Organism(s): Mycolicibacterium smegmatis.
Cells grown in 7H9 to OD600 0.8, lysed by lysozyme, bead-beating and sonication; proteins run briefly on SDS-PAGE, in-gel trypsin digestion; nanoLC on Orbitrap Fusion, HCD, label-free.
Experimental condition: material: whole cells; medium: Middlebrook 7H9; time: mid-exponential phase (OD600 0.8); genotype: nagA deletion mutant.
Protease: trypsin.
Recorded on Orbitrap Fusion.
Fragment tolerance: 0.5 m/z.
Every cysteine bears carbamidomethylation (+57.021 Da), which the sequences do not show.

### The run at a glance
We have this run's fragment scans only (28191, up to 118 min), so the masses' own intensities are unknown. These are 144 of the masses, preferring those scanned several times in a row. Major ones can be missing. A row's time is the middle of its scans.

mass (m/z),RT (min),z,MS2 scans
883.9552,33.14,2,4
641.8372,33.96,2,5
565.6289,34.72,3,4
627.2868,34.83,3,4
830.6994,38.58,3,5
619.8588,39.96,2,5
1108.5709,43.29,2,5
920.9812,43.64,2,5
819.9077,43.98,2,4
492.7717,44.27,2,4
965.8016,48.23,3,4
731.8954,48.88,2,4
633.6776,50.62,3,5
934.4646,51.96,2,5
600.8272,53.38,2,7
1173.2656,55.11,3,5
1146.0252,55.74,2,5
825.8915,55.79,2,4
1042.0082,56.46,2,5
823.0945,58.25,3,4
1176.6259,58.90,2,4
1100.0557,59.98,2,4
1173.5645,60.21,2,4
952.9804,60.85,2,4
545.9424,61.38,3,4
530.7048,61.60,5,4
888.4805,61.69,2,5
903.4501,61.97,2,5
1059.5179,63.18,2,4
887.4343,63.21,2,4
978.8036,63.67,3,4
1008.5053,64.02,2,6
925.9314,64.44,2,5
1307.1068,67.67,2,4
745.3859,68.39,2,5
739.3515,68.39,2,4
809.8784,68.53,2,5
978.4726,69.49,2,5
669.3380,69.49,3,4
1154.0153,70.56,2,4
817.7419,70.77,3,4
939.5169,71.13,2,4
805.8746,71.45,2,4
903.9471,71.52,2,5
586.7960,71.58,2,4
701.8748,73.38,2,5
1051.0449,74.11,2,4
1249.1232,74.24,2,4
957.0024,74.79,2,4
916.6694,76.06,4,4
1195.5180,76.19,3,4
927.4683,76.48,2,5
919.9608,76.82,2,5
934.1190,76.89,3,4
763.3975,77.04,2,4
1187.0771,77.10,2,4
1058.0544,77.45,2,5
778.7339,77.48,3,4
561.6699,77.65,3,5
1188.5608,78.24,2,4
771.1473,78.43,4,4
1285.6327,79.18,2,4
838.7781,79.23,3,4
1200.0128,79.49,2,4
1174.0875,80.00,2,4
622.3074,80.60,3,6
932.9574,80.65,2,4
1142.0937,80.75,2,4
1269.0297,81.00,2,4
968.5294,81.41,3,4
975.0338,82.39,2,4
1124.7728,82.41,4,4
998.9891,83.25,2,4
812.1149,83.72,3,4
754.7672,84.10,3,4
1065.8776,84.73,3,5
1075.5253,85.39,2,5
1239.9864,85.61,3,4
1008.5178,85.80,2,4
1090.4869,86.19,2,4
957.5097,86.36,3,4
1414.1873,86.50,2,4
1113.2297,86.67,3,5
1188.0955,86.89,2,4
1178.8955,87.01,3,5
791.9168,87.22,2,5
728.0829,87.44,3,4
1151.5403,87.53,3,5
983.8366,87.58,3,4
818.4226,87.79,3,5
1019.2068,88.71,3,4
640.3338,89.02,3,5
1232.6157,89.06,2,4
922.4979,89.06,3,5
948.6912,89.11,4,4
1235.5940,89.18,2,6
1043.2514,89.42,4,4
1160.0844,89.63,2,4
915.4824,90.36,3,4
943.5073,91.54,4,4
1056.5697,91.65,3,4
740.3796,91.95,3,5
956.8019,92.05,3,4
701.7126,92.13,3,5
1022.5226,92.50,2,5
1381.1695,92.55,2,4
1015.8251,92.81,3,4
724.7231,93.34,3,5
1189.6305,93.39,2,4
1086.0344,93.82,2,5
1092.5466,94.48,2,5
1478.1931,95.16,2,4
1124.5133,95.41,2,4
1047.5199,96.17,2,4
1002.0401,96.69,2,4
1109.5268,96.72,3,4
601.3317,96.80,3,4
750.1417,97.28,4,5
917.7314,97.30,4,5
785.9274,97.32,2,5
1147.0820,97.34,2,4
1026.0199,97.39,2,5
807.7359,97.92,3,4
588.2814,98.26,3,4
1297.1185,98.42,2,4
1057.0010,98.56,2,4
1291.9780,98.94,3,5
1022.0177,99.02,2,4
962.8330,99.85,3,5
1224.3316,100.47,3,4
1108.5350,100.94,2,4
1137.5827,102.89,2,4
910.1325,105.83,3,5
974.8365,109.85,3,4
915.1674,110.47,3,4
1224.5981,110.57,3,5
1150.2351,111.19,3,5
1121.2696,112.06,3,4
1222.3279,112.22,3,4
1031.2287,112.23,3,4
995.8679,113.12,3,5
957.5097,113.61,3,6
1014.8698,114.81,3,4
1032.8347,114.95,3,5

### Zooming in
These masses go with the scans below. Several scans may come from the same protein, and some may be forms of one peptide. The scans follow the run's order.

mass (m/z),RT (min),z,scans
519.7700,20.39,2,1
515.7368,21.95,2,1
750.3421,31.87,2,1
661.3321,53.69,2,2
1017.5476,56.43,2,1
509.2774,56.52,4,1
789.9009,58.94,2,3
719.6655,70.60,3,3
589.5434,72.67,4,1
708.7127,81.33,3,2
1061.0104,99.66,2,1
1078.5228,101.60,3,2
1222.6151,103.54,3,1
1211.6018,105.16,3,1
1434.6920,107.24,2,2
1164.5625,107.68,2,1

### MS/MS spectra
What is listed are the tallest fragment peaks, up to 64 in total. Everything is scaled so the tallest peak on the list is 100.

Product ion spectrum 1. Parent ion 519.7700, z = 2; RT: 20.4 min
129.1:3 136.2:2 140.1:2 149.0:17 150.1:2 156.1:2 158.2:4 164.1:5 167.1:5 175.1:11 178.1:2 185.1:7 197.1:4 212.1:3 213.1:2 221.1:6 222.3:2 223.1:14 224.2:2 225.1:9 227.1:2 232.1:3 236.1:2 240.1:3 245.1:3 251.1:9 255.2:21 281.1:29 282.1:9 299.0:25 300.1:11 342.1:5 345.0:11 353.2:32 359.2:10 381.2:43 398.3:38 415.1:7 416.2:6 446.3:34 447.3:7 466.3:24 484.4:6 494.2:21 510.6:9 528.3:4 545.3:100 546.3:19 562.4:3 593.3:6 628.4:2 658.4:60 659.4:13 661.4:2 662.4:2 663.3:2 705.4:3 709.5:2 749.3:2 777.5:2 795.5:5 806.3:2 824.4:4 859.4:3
Putative peptide: AGDHIVSSPR
Chance of being right: 99%
Next best: none
Assignments: 129.1 [b2+]; 158.2 [y1-NH3+]; 175.1 [y1+]; 255.2 [y2-NH3+]; 342.1 [y3-NH3+]; 353.2 [a4+]; 359.2 [y3+]; 381.2 [b4+]; 398.3 [y7++]; 446.3 [y4+]; 447.3 [y4+ iso1]; 466.3 [a5+]; 484.4 [y9++]; 494.2 [b5+]; 510.6 [precursor-H2O++]; 528.3 [y5-NH3+]; 545.3 [y5+]; 546.3 [y5+ iso1]; 593.3 [b6+]; 658.4 [y6+]; 659.4 [y6+ iso1]; 662.4 [b7-H2O+]; 749.3 [b8-H2O+]; 777.5 [y7-H2O+]; 795.5 [y7+]

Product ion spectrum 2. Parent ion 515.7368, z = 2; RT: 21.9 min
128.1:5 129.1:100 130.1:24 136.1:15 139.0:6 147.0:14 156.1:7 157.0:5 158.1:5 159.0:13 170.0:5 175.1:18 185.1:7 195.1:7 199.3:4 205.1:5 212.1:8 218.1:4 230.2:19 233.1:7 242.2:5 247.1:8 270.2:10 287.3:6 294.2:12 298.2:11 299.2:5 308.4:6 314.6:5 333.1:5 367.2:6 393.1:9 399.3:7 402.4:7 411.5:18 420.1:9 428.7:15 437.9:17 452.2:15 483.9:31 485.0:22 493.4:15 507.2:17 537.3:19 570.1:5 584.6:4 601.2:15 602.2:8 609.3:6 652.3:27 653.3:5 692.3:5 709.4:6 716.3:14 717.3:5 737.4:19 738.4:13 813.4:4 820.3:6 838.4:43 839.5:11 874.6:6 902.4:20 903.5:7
Putative peptide: KWDSGYM(ox)K
Chance of being right: 99%
Next best: none
Assignments: 129.1 [y1-H2O+]; 136.1 [imm(Y)]; 147.0 [y1+]; 159.0 [imm(W)]; 287.3 [a2+]; 294.2 [y2+]; 298.2 [b2-NH3+]; 452.2 [y7++]; 601.2 [y5+]; 709.4 [a6+]; 716.3 [y6+]; 717.3 [y6+ iso1]; 737.4 [b6+]; 902.4 [y7+]; 903.5 [y7+ iso1]

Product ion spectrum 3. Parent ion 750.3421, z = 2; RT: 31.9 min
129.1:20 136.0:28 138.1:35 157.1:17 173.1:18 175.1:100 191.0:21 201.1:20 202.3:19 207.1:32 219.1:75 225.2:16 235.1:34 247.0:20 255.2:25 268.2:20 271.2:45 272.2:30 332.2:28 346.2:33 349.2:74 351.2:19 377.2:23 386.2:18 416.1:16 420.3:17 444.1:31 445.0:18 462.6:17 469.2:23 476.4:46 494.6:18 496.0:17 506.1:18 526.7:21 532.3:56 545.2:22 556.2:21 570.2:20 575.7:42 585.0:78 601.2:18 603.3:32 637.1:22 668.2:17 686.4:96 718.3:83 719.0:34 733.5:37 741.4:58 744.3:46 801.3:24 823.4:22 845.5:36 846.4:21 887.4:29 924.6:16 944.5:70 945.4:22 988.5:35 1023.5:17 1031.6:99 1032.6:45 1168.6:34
Putative peptide: AYNVTHFTM(ox)M(ox)PR
Chance of being right: 99%
Next best: none
Assignments: 136.0 [imm(Y)]; 157.1 [y1-H2O+]; 175.1 [y1+]; 207.1 [a2+]; 235.1 [b2+]; 255.2 [y2-NH3+]; 332.2 [b3-NH3+]; 349.2 [b3+]; 420.3 [a4+]; 476.4 [y7++]; 526.7 [y8++]; 668.2 [b6-H2O+]; 686.4 [b6+]; 741.4 [precursor-H2O++]

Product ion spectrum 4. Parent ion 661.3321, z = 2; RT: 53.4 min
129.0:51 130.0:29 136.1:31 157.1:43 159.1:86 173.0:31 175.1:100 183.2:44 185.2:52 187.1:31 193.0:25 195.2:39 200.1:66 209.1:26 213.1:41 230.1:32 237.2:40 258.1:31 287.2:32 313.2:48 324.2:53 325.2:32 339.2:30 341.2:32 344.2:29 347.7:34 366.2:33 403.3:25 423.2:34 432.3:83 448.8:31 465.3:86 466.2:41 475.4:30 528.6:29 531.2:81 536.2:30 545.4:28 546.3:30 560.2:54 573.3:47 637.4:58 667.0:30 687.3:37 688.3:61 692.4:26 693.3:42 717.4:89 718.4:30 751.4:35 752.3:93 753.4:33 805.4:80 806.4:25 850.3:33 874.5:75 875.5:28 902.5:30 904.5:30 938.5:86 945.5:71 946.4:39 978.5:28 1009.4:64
Putative peptide: IAQAWDTLM(ox)TR
Chance of being right: 99%
Next best: none
Assignments: 157.1 [a2+ or y1-H2O+]; 159.1 [imm(W)]; 175.1 [y1+]; 185.2 [b2+]; 313.2 [b3+]; 366.2 [b4-H2O+]; 423.2 [y3+]; 536.2 [y4+]; 637.4 [y5+]; 752.3 [y6+]; 753.4 [y6+ iso1]; 938.5 [y7+]; 1009.4 [y8+]

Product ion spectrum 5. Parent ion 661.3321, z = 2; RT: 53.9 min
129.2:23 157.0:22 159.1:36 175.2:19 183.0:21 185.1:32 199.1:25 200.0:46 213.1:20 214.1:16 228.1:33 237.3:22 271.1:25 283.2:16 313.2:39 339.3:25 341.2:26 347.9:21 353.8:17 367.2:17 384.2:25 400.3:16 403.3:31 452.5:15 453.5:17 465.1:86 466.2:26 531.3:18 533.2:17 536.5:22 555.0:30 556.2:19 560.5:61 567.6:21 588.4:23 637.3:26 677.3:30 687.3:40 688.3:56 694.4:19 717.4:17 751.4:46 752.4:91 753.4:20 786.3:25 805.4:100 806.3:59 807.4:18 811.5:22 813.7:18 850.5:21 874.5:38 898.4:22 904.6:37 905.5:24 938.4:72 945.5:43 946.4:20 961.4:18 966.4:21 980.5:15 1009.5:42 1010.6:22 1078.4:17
Same precursor as scan 4. The peaks in common include that scan's b2+, b3+, y1+, y5+, y6+, y7+ and y8+.
Putative peptide: IAQAWDTLM(ox)TR
Chance of being right: 99%
Next best: none
Assignments: 159.1 [imm(W)]; 175.2 [y1+]; 185.1 [b2+]; 313.2 [b3+]; 367.2 [b4-NH3+]; 384.2 [b4+]; 637.3 [y5+]; 752.4 [y6+]; 753.4 [y6+ iso1]; 786.3 [b7+]; 938.4 [y7+]; 1009.5 [y8+]; 1010.6 [y8+ iso1]

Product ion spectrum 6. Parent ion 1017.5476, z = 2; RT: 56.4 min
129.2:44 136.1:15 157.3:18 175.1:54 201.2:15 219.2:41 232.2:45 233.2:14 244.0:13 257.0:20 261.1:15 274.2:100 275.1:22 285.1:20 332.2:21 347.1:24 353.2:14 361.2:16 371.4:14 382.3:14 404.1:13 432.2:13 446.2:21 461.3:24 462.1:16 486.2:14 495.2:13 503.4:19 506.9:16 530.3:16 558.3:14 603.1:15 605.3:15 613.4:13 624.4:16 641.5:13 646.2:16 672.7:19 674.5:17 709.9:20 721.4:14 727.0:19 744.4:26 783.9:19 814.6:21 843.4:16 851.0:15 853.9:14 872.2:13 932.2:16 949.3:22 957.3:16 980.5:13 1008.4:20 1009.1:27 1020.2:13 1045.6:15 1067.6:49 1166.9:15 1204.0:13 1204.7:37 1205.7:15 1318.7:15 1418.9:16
Putative peptide: AFVNALTLHSHVANIGDVR
Chance of being right: 99%
Next best: none
Assignments: 175.1 [y1+]; 201.2 [b2-H2O+]; 219.2 [b2+]; 274.2 [y2+]; 432.2 [b4+]; 446.2 [y4+]; 486.2 [b5-NH3+]; 503.4 [b5+]; 603.1 [y11++]; 709.9 [y13++]; 744.4 [y7+]; 843.4 [y8+]; 980.5 [y9+]; 1008.4 [precursor-H2O++]; 1067.6 [y10+]; 1204.7 [y11+]; 1205.7 [y11+ iso1]; 1418.9 [y13+]

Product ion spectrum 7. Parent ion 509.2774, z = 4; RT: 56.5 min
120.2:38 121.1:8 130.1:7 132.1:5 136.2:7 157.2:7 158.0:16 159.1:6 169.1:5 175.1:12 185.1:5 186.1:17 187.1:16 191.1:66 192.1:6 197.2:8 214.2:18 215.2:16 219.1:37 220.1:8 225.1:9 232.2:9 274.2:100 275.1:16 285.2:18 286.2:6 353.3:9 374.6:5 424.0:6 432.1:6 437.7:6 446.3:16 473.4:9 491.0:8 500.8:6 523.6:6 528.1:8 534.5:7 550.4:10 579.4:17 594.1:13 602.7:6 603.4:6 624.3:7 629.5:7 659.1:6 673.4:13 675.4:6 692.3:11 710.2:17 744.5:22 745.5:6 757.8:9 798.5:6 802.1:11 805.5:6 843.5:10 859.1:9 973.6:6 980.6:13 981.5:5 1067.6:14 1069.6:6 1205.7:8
Same neutral mass as scan 6, at another charge and at about the same time. Shared peaks include that scan's y1+, y2+, y4+, y7+, y8+, y9+, y10+ and y13++.
Putative peptide: AFVNALTLHSHVANIGDVR
Chance of being right: 99%
Next best: none
Assignments: 120.2 [imm(F)]; 157.2 [y1-H2O+]; 158.0 [y1-NH3+]; 175.1 [y1+]; 191.1 [a2+]; 219.1 [b2+]; 274.2 [y2+]; 446.3 [y4+]; 491.0 [y9++]; 528.1 [b10++]; 534.5 [y10++]; 594.1 [y11-H2O++]; 673.4 [y6+]; 710.2 [y13++]; 744.5 [y7+]; 745.5 [y7+ iso1]; 802.1 [y15++]; 843.5 [y8+]; 859.1 [y16++]; 980.6 [y9+]; 981.5 [y9+ iso1]; 1067.6 [y10+]

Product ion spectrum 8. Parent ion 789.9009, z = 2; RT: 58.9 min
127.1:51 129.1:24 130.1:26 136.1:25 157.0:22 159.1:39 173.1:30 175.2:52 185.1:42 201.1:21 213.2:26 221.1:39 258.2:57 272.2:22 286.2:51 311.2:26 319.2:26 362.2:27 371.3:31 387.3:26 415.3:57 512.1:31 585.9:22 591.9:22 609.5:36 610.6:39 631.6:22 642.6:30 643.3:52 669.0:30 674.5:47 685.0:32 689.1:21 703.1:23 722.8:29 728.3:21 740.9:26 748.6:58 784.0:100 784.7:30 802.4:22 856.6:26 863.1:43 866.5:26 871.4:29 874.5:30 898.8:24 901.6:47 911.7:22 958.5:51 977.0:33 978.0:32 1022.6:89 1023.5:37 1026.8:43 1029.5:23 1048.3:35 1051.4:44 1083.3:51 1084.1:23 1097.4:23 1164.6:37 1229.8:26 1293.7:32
Putative peptide: VWEAAGVTTM(ox)VVSGR
Chance of being right: 90%
Next best: none
Assignments: 159.1 [imm(W)]; 175.2 [y1+]; 258.2 [a2+]; 286.2 [b2+]; 319.2 [y3+]; 387.3 [a3+]; 415.3 [b3+]; 512.1 [y10++]; 866.5 [y8+]; 1022.6 [y10+]; 1023.5 [y10+ iso1]; 1164.6 [y12+]; 1293.7 [y13+]

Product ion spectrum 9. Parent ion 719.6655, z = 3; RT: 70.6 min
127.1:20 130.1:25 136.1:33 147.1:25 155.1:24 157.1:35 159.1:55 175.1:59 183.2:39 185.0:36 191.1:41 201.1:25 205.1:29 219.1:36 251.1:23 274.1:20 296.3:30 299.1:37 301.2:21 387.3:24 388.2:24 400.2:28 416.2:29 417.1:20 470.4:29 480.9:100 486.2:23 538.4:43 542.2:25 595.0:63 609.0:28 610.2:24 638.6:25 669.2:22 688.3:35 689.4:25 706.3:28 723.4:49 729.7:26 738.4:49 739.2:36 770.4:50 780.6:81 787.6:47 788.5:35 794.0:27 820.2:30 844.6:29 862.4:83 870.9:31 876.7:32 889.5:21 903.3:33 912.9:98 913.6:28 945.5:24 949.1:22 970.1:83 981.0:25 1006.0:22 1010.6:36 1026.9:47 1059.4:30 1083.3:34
Putative peptide: M(ox)ADTYNAWLDEGFARPGAR
Chance of being right: 99%
Next best: none
Assignments: 136.1 [imm(Y)]; 157.1 [y1-H2O+]; 159.1 [imm(W)]; 175.1 [y1+]; 191.1 [a2+]; 201.1 [b2-H2O+ or y4++]; 219.1 [b2+]; 400.2 [y4+]; 416.2 [y8++]; 480.9 [y9++]; 538.4 [y10++ or y5-H2O+]; 542.2 [b9++]; 595.0 [y11++]; 688.3 [y12++]; 723.4 [y13++]; 780.6 [y14++]; 862.4 [y15++]; 912.9 [y16++]; 970.1 [y17++]

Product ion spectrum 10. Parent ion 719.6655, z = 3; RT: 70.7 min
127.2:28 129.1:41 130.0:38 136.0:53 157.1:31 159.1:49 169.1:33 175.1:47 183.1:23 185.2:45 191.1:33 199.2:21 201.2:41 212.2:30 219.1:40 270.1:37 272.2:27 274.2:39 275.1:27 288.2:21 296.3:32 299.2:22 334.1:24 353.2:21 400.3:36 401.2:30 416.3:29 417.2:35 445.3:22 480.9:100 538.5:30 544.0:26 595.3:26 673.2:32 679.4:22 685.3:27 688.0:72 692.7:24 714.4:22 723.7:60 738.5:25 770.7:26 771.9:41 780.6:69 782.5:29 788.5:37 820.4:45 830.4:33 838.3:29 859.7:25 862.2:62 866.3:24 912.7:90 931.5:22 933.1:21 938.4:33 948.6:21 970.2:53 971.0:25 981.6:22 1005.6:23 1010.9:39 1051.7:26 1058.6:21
Same precursor as scan 9 and at about the same time. Shared peaks include scan 9's y8++, y9++, y12++, y13++, y14++, y15++, y16++ and y17++.
Putative peptide: M(ox)ADTYNAWLDEGFARPGAR
Chance of being right: 99%
Next best: none
Assignments: 136.0 [imm(Y)]; 157.1 [y1-H2O+]; 159.1 [imm(W)]; 175.1 [y1+]; 191.1 [a2+]; 219.1 [b2+]; 334.1 [b3+]; 400.3 [y4+]; 416.3 [y8++]; 417.2 [b4-H2O+]; 480.9 [y9++]; 538.5 [y10++]; 688.0 [y12++]; 692.7 [b12++]; 723.7 [y13++]; 780.6 [y14++]; 862.2 [y15++]; 912.7 [y16++]; 970.2 [y17++]; 1005.6 [y18++]

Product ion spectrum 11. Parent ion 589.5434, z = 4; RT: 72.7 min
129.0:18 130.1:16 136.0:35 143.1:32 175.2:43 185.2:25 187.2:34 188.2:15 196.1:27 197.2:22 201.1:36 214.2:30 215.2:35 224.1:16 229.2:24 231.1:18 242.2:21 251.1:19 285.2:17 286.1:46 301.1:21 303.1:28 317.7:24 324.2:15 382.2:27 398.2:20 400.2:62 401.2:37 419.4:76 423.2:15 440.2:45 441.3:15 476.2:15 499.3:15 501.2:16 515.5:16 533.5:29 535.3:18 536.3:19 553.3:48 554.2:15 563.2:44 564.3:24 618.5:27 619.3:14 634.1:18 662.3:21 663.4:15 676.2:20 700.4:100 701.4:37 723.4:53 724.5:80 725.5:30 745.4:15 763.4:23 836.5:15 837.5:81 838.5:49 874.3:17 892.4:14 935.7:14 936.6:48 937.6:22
Putative peptide: FDHYVTELDGLDIHFIHQR
Chance of being right: 99%
Next best: none
Assignments: 136.0 [imm(Y)]; 175.2 [y1+]; 285.2 [y2-H2O+]; 303.1 [y2+]; 382.2 [b3-H2O+ or b6++]; 400.2 [b3+]; 419.4 [y6++]; 423.2 [y3-NH3+]; 440.2 [y3+]; 441.3 [y3+ iso1]; 533.5 [y8++]; 536.3 [y4-NH3+]; 553.3 [y4+]; 554.2 [y4+ iso1]; 563.2 [b4+]; 618.5 [y10++]; 662.3 [b5+]; 676.2 [y11++]; 700.4 [y5+]; 701.4 [y5+ iso1]; 745.4 [b6-H2O+]; 763.4 [b6+]; 837.5 [y6+]; 838.5 [y6+ iso1]; 892.4 [b7+]

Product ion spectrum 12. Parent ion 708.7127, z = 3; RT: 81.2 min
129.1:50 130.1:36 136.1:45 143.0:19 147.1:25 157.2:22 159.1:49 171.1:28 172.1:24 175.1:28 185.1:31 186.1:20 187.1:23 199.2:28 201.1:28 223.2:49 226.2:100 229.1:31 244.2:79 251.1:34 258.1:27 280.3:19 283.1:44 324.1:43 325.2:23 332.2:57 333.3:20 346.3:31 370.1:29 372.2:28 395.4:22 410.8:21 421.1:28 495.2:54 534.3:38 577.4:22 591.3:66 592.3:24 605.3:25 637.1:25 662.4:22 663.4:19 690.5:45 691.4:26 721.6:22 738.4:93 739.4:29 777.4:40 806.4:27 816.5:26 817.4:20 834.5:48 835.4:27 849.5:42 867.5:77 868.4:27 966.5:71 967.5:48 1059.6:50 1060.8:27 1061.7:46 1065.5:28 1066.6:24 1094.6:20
Putative peptide: HILGLGVSGPQVVEGWYGQK
Chance of being right: 99%
Next best: none
Assignments: 129.1 [y1-H2O+]; 136.1 [imm(Y)]; 147.1 [y1+]; 159.1 [imm(W)]; 223.2 [a2+]; 251.1 [b2+]; 332.2 [y3+]; 495.2 [y4+]; 534.3 [b5+]; 591.3 [b6+]; 592.3 [b6+ iso1]; 662.4 [a7+]; 690.5 [b7+]; 691.4 [b7+ iso1]; 738.4 [y6+]; 739.4 [y6+ iso1]; 777.4 [b8+]; 816.5 [b9-H2O+]; 834.5 [b9+]; 835.4 [b9+ iso1]; 867.5 [y7+]; 868.4 [y7+ iso1]; 966.5 [y8+]; 967.5 [y8+ iso1]; 1059.6 [b11+]; 1060.8 [b11+ iso1]; 1065.5 [y9+]; 1066.6 [y9+ iso1]

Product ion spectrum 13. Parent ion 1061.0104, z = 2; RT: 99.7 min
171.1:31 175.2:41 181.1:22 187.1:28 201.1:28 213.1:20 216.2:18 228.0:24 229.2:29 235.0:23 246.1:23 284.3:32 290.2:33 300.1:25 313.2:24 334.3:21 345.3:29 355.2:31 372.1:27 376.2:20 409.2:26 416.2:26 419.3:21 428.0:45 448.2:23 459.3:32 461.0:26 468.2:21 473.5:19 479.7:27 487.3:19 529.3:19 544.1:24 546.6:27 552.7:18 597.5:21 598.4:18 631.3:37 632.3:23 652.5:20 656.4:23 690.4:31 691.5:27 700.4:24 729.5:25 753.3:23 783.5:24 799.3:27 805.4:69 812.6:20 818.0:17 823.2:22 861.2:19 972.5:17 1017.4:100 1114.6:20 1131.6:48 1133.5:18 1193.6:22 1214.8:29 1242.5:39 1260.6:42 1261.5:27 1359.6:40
Putative peptide: LGIETTFVENPDDLESWR
Chance of being right: 99%
Next best: none
Assignments: 171.1 [b2+]; 175.2 [y1+]; 284.3 [b3+]; 448.2 [y3+]; 690.4 [y5+]; 805.4 [y6+]; 972.5 [b9-H2O+]; 1017.4 [y8+]; 1131.6 [y9+]; 1260.6 [y10+]; 1261.5 [y10+ iso1]; 1359.6 [y11+]

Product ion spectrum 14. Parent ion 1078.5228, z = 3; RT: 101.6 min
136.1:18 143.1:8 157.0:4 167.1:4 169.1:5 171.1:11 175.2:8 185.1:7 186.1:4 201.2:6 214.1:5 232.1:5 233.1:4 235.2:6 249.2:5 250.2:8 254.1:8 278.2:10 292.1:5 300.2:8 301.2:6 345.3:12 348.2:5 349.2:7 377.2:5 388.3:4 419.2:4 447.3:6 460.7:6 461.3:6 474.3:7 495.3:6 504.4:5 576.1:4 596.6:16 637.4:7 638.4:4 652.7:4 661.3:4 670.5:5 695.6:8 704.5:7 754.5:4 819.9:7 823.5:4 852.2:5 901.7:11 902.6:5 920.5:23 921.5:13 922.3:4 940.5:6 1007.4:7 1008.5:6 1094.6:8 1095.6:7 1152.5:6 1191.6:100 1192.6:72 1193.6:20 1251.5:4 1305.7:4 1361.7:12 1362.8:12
Putative peptide: VAEFLENHPDVSSVNYAGLPSSPWYELGR
Chance of being right: 99%
Next best: none
Assignments: 136.1 [imm(Y)]; 143.1 [a2+]; 171.1 [b2+]; 175.2 [y1+]; 232.1 [y2+]; 300.2 [b3+]; 345.3 [y3+]; 447.3 [b4+]; 474.3 [y4+]; 504.4 [y8++]; 596.6 [y10++]; 637.4 [y5+]; 819.9 [b15++]; 823.5 [y6+]; 901.7 [b16++]; 920.5 [y7+]; 921.5 [y7+ iso1]; 940.5 [b8+]; 1007.4 [y8+]; 1094.6 [y9+]; 1095.6 [y9+ iso1]; 1152.5 [b10+]; 1191.6 [y10+]; 1192.6 [y10+ iso1]; 1251.5 [b11+]; 1361.7 [y12+]; 1362.8 [y12+ iso1]

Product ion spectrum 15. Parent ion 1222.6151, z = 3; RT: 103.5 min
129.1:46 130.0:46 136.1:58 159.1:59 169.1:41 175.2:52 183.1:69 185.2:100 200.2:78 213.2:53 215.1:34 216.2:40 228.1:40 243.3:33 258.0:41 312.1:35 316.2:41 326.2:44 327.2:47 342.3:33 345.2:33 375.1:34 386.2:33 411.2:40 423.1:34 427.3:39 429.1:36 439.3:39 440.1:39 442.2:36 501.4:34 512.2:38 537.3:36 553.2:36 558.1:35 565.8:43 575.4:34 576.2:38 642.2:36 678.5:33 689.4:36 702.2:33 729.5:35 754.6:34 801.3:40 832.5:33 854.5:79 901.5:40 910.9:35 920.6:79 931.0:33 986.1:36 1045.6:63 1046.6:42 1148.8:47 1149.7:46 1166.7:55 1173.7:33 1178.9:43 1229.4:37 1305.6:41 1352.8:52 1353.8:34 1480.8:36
Putative peptide: VIEPLTEAGFDVVCPSLPGYGFSGKPTTTGWGIGR
Chance of being right: 90%
Next best: none
Assignments: 136.1 [imm(Y)]; 159.1 [imm(W)]; 175.2 [y1+]; 185.2 [a2+]; 213.2 [b2+]; 342.3 [b3+]; 345.2 [y3+]; 439.3 [b4+]; 1045.6 [y10+]; 1046.6 [y10+ iso1]; 1148.8 [y22++]; 1173.7 [y11+]; 1305.6 [y25++]

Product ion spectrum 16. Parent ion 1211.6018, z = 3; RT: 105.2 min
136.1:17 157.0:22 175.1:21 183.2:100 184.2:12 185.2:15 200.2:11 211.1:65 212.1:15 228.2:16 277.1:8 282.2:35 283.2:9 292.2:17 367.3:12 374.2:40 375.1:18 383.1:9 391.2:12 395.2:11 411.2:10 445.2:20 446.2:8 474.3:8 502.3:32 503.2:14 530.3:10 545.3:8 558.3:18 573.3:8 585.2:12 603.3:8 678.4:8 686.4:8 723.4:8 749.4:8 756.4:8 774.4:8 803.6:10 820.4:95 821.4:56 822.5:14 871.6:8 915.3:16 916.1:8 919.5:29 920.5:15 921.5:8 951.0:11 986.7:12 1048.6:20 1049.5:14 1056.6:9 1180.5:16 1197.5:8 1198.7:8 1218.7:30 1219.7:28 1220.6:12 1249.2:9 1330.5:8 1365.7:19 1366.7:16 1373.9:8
Putative peptide: ALPIYQTTSYTFDDTSHAAALFGLEVPGNIYTR
Chance of being right: 90%
Next best: none
Assignments: 136.1 [imm(Y)]; 175.1 [y1+]; 185.2 [b2+]; 277.1 [y4++]; 282.2 [b3+]; 367.3 [a4+]; 395.2 [b4+]; 558.3 [b5+]; 686.4 [b6+]; 723.4 [y6+]; 820.4 [y7+]; 821.4 [y7+ iso1]; 871.6 [b8-NH3+]; 915.3 [y17++]; 919.5 [y8+]; 920.5 [y8+ iso1]; 1048.6 [y9+]; 1049.5 [y9+ iso1]; 1197.5 [y22++]; 1218.7 [y11+]; 1219.7 [y11+ iso1]; 1365.7 [y12+]; 1366.7 [y12+ iso1]

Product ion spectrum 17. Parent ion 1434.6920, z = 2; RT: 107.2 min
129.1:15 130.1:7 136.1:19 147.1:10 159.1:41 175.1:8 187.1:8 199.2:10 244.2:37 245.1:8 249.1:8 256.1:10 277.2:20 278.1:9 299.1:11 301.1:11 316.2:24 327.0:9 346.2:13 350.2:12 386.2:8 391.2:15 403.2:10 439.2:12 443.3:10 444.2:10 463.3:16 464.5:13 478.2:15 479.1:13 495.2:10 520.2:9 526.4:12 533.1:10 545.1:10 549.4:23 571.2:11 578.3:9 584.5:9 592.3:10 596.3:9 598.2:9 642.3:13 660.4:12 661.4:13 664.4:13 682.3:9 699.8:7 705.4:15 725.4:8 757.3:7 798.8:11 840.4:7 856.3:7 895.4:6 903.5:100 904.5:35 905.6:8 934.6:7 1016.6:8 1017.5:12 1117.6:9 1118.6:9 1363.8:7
Putative peptide: LYWESYDTFAGGDFVTLPTGVASFPK
Chance of being right: 99%
Next best: none
Assignments: 129.1 [y1-H2O+]; 136.1 [imm(Y)]; 147.1 [y1+]; 159.1 [imm(W)]; 244.2 [y2+]; 249.1 [a2+]; 277.2 [b2+]; 391.2 [y3+]; 463.3 [b3+]; 478.2 [y4+]; 549.4 [y5+]; 592.3 [b4+]; 661.4 [b5-H2O+]; 682.3 [y13++]; 705.4 [y7+]; 903.5 [y9+]; 904.5 [y9+ iso1]; 1016.6 [y10+]; 1117.6 [y11+]; 1363.8 [y13+]

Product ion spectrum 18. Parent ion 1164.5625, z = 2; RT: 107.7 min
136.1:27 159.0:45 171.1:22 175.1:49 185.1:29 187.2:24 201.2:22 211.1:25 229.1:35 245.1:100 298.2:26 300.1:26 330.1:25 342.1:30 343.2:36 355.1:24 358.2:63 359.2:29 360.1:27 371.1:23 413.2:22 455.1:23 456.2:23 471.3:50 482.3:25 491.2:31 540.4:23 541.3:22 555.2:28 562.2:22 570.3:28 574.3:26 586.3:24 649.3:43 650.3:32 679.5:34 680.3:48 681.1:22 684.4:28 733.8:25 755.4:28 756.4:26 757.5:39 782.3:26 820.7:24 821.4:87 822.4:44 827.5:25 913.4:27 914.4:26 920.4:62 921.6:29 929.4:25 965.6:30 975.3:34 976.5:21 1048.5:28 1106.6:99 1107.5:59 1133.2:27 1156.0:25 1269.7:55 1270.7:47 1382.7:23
Putative peptide: DELLDNVM(ox)LYWVTASAASSAR
Chance of being right: 99%
Next best: none
Assignments: 136.1 [imm(Y)]; 159.0 [imm(W)]; 175.1 [y1+]; 229.1 [y2-NH3+]; 245.1 [b2+]; 330.1 [a3+]; 358.2 [b3+]; 471.3 [b4+]; 491.2 [y5+]; 562.2 [y6+]; 586.3 [b5+]; 649.3 [y7+]; 782.3 [b7-NH3+]; 821.4 [y9+]; 822.4 [y9+ iso1]; 920.4 [y10+]; 921.6 [y10+ iso1]; 929.4 [b8-NH3+]; 1106.6 [y11+]; 1107.5 [y11+ iso1]; 1269.7 [y12+]; 1270.7 [y12+ iso1]; 1382.7 [y13+]

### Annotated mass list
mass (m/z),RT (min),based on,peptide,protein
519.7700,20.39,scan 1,AGDHIVSSPR,O-acetylhomoserine sulfhydrylase (A0QSZ1)
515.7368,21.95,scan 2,KWDSGYM(ox)K,Epoxide hydrolase (I7GFL3)
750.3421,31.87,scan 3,AYNVTHFTM(ox)M(ox)PR,Epoxide hydrolase (I7GFL3)
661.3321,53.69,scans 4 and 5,IAQAWDTLM(ox)TR,Epoxide hydrolase (I7GFL3)
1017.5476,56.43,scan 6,AFVNALTLHSHVANIGDVR,O-acetylhomoserine sulfhydrylase (A0QSZ1)
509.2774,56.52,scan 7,AFVNALTLHSHVANIGDVR,O-acetylhomoserine sulfhydrylase (A0QSZ1)
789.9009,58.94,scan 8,VWEAAGVTTM(ox)VVSGR,FMN-dependent monooxygenase (A0R4Q8)
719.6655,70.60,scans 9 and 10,M(ox)ADTYNAWLDEGFARPGAR,FMN-dependent monooxygenase (A0R4Q8)
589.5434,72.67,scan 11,FDHYVTELDGLDIHFIHQR,Epoxide hydrolase (I7GFL3)
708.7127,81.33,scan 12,HILGLGVSGPQVVEGWYGQK,FMN-dependent monooxygenase (A0R4Q8)
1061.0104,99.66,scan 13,LGIETTFVENPDDLESWR,O-acetylhomoserine sulfhydrylase (A0QSZ1)
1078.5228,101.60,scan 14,VAEFLENHPDVSSVNYAGLPSSPWYELGR,O-acetylhomoserine sulfhydrylase (A0QSZ1)
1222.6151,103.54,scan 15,VIEPLTEAGFDVVCPSLPGYGFSGKPTTTGWGIGR,Epoxide hydrolase (I7GFL3)
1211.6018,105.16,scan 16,ALPIYQTTSYTFDDTSHAAALFGLEVPGNIYTR,O-acetylhomoserine sulfhydrylase (A0QSZ1)
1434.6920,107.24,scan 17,LYWESYDTFAGGDFVTLPTGVASFPK,Epoxide hydrolase (I7GFL3)
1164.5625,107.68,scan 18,DELLDNVM(ox)LYWVTASAASSAR,Epoxide hydrolase (I7GFL3)

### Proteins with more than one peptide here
- Scans 1, 6, 7, 13, 14 and 16: 5 peptides of O-acetylhomoserine sulfhydrylase (MSMEG_1652, A0QSZ1). These scans cover residues 31-63, 105-114, 130-147, 308-336 and 360-378 of its 443 residues.
- Scans 2, 3, 4, 5, 11, 15, 17 and 18: 7 peptides of Epoxide hydrolase (MSMEI_5509, I7GFL3). These scans cover residues 71-89, 114-159, 223-230, 275-321 and 334-345 of its 370 residues.
- Scans 8, 9, 10 and 12: 3 peptides of FMN-dependent monooxygenase (MSMEG_5920, A0R4Q8). These scans cover residues 89-108, 198-216 and 317-331 of its 343 residues.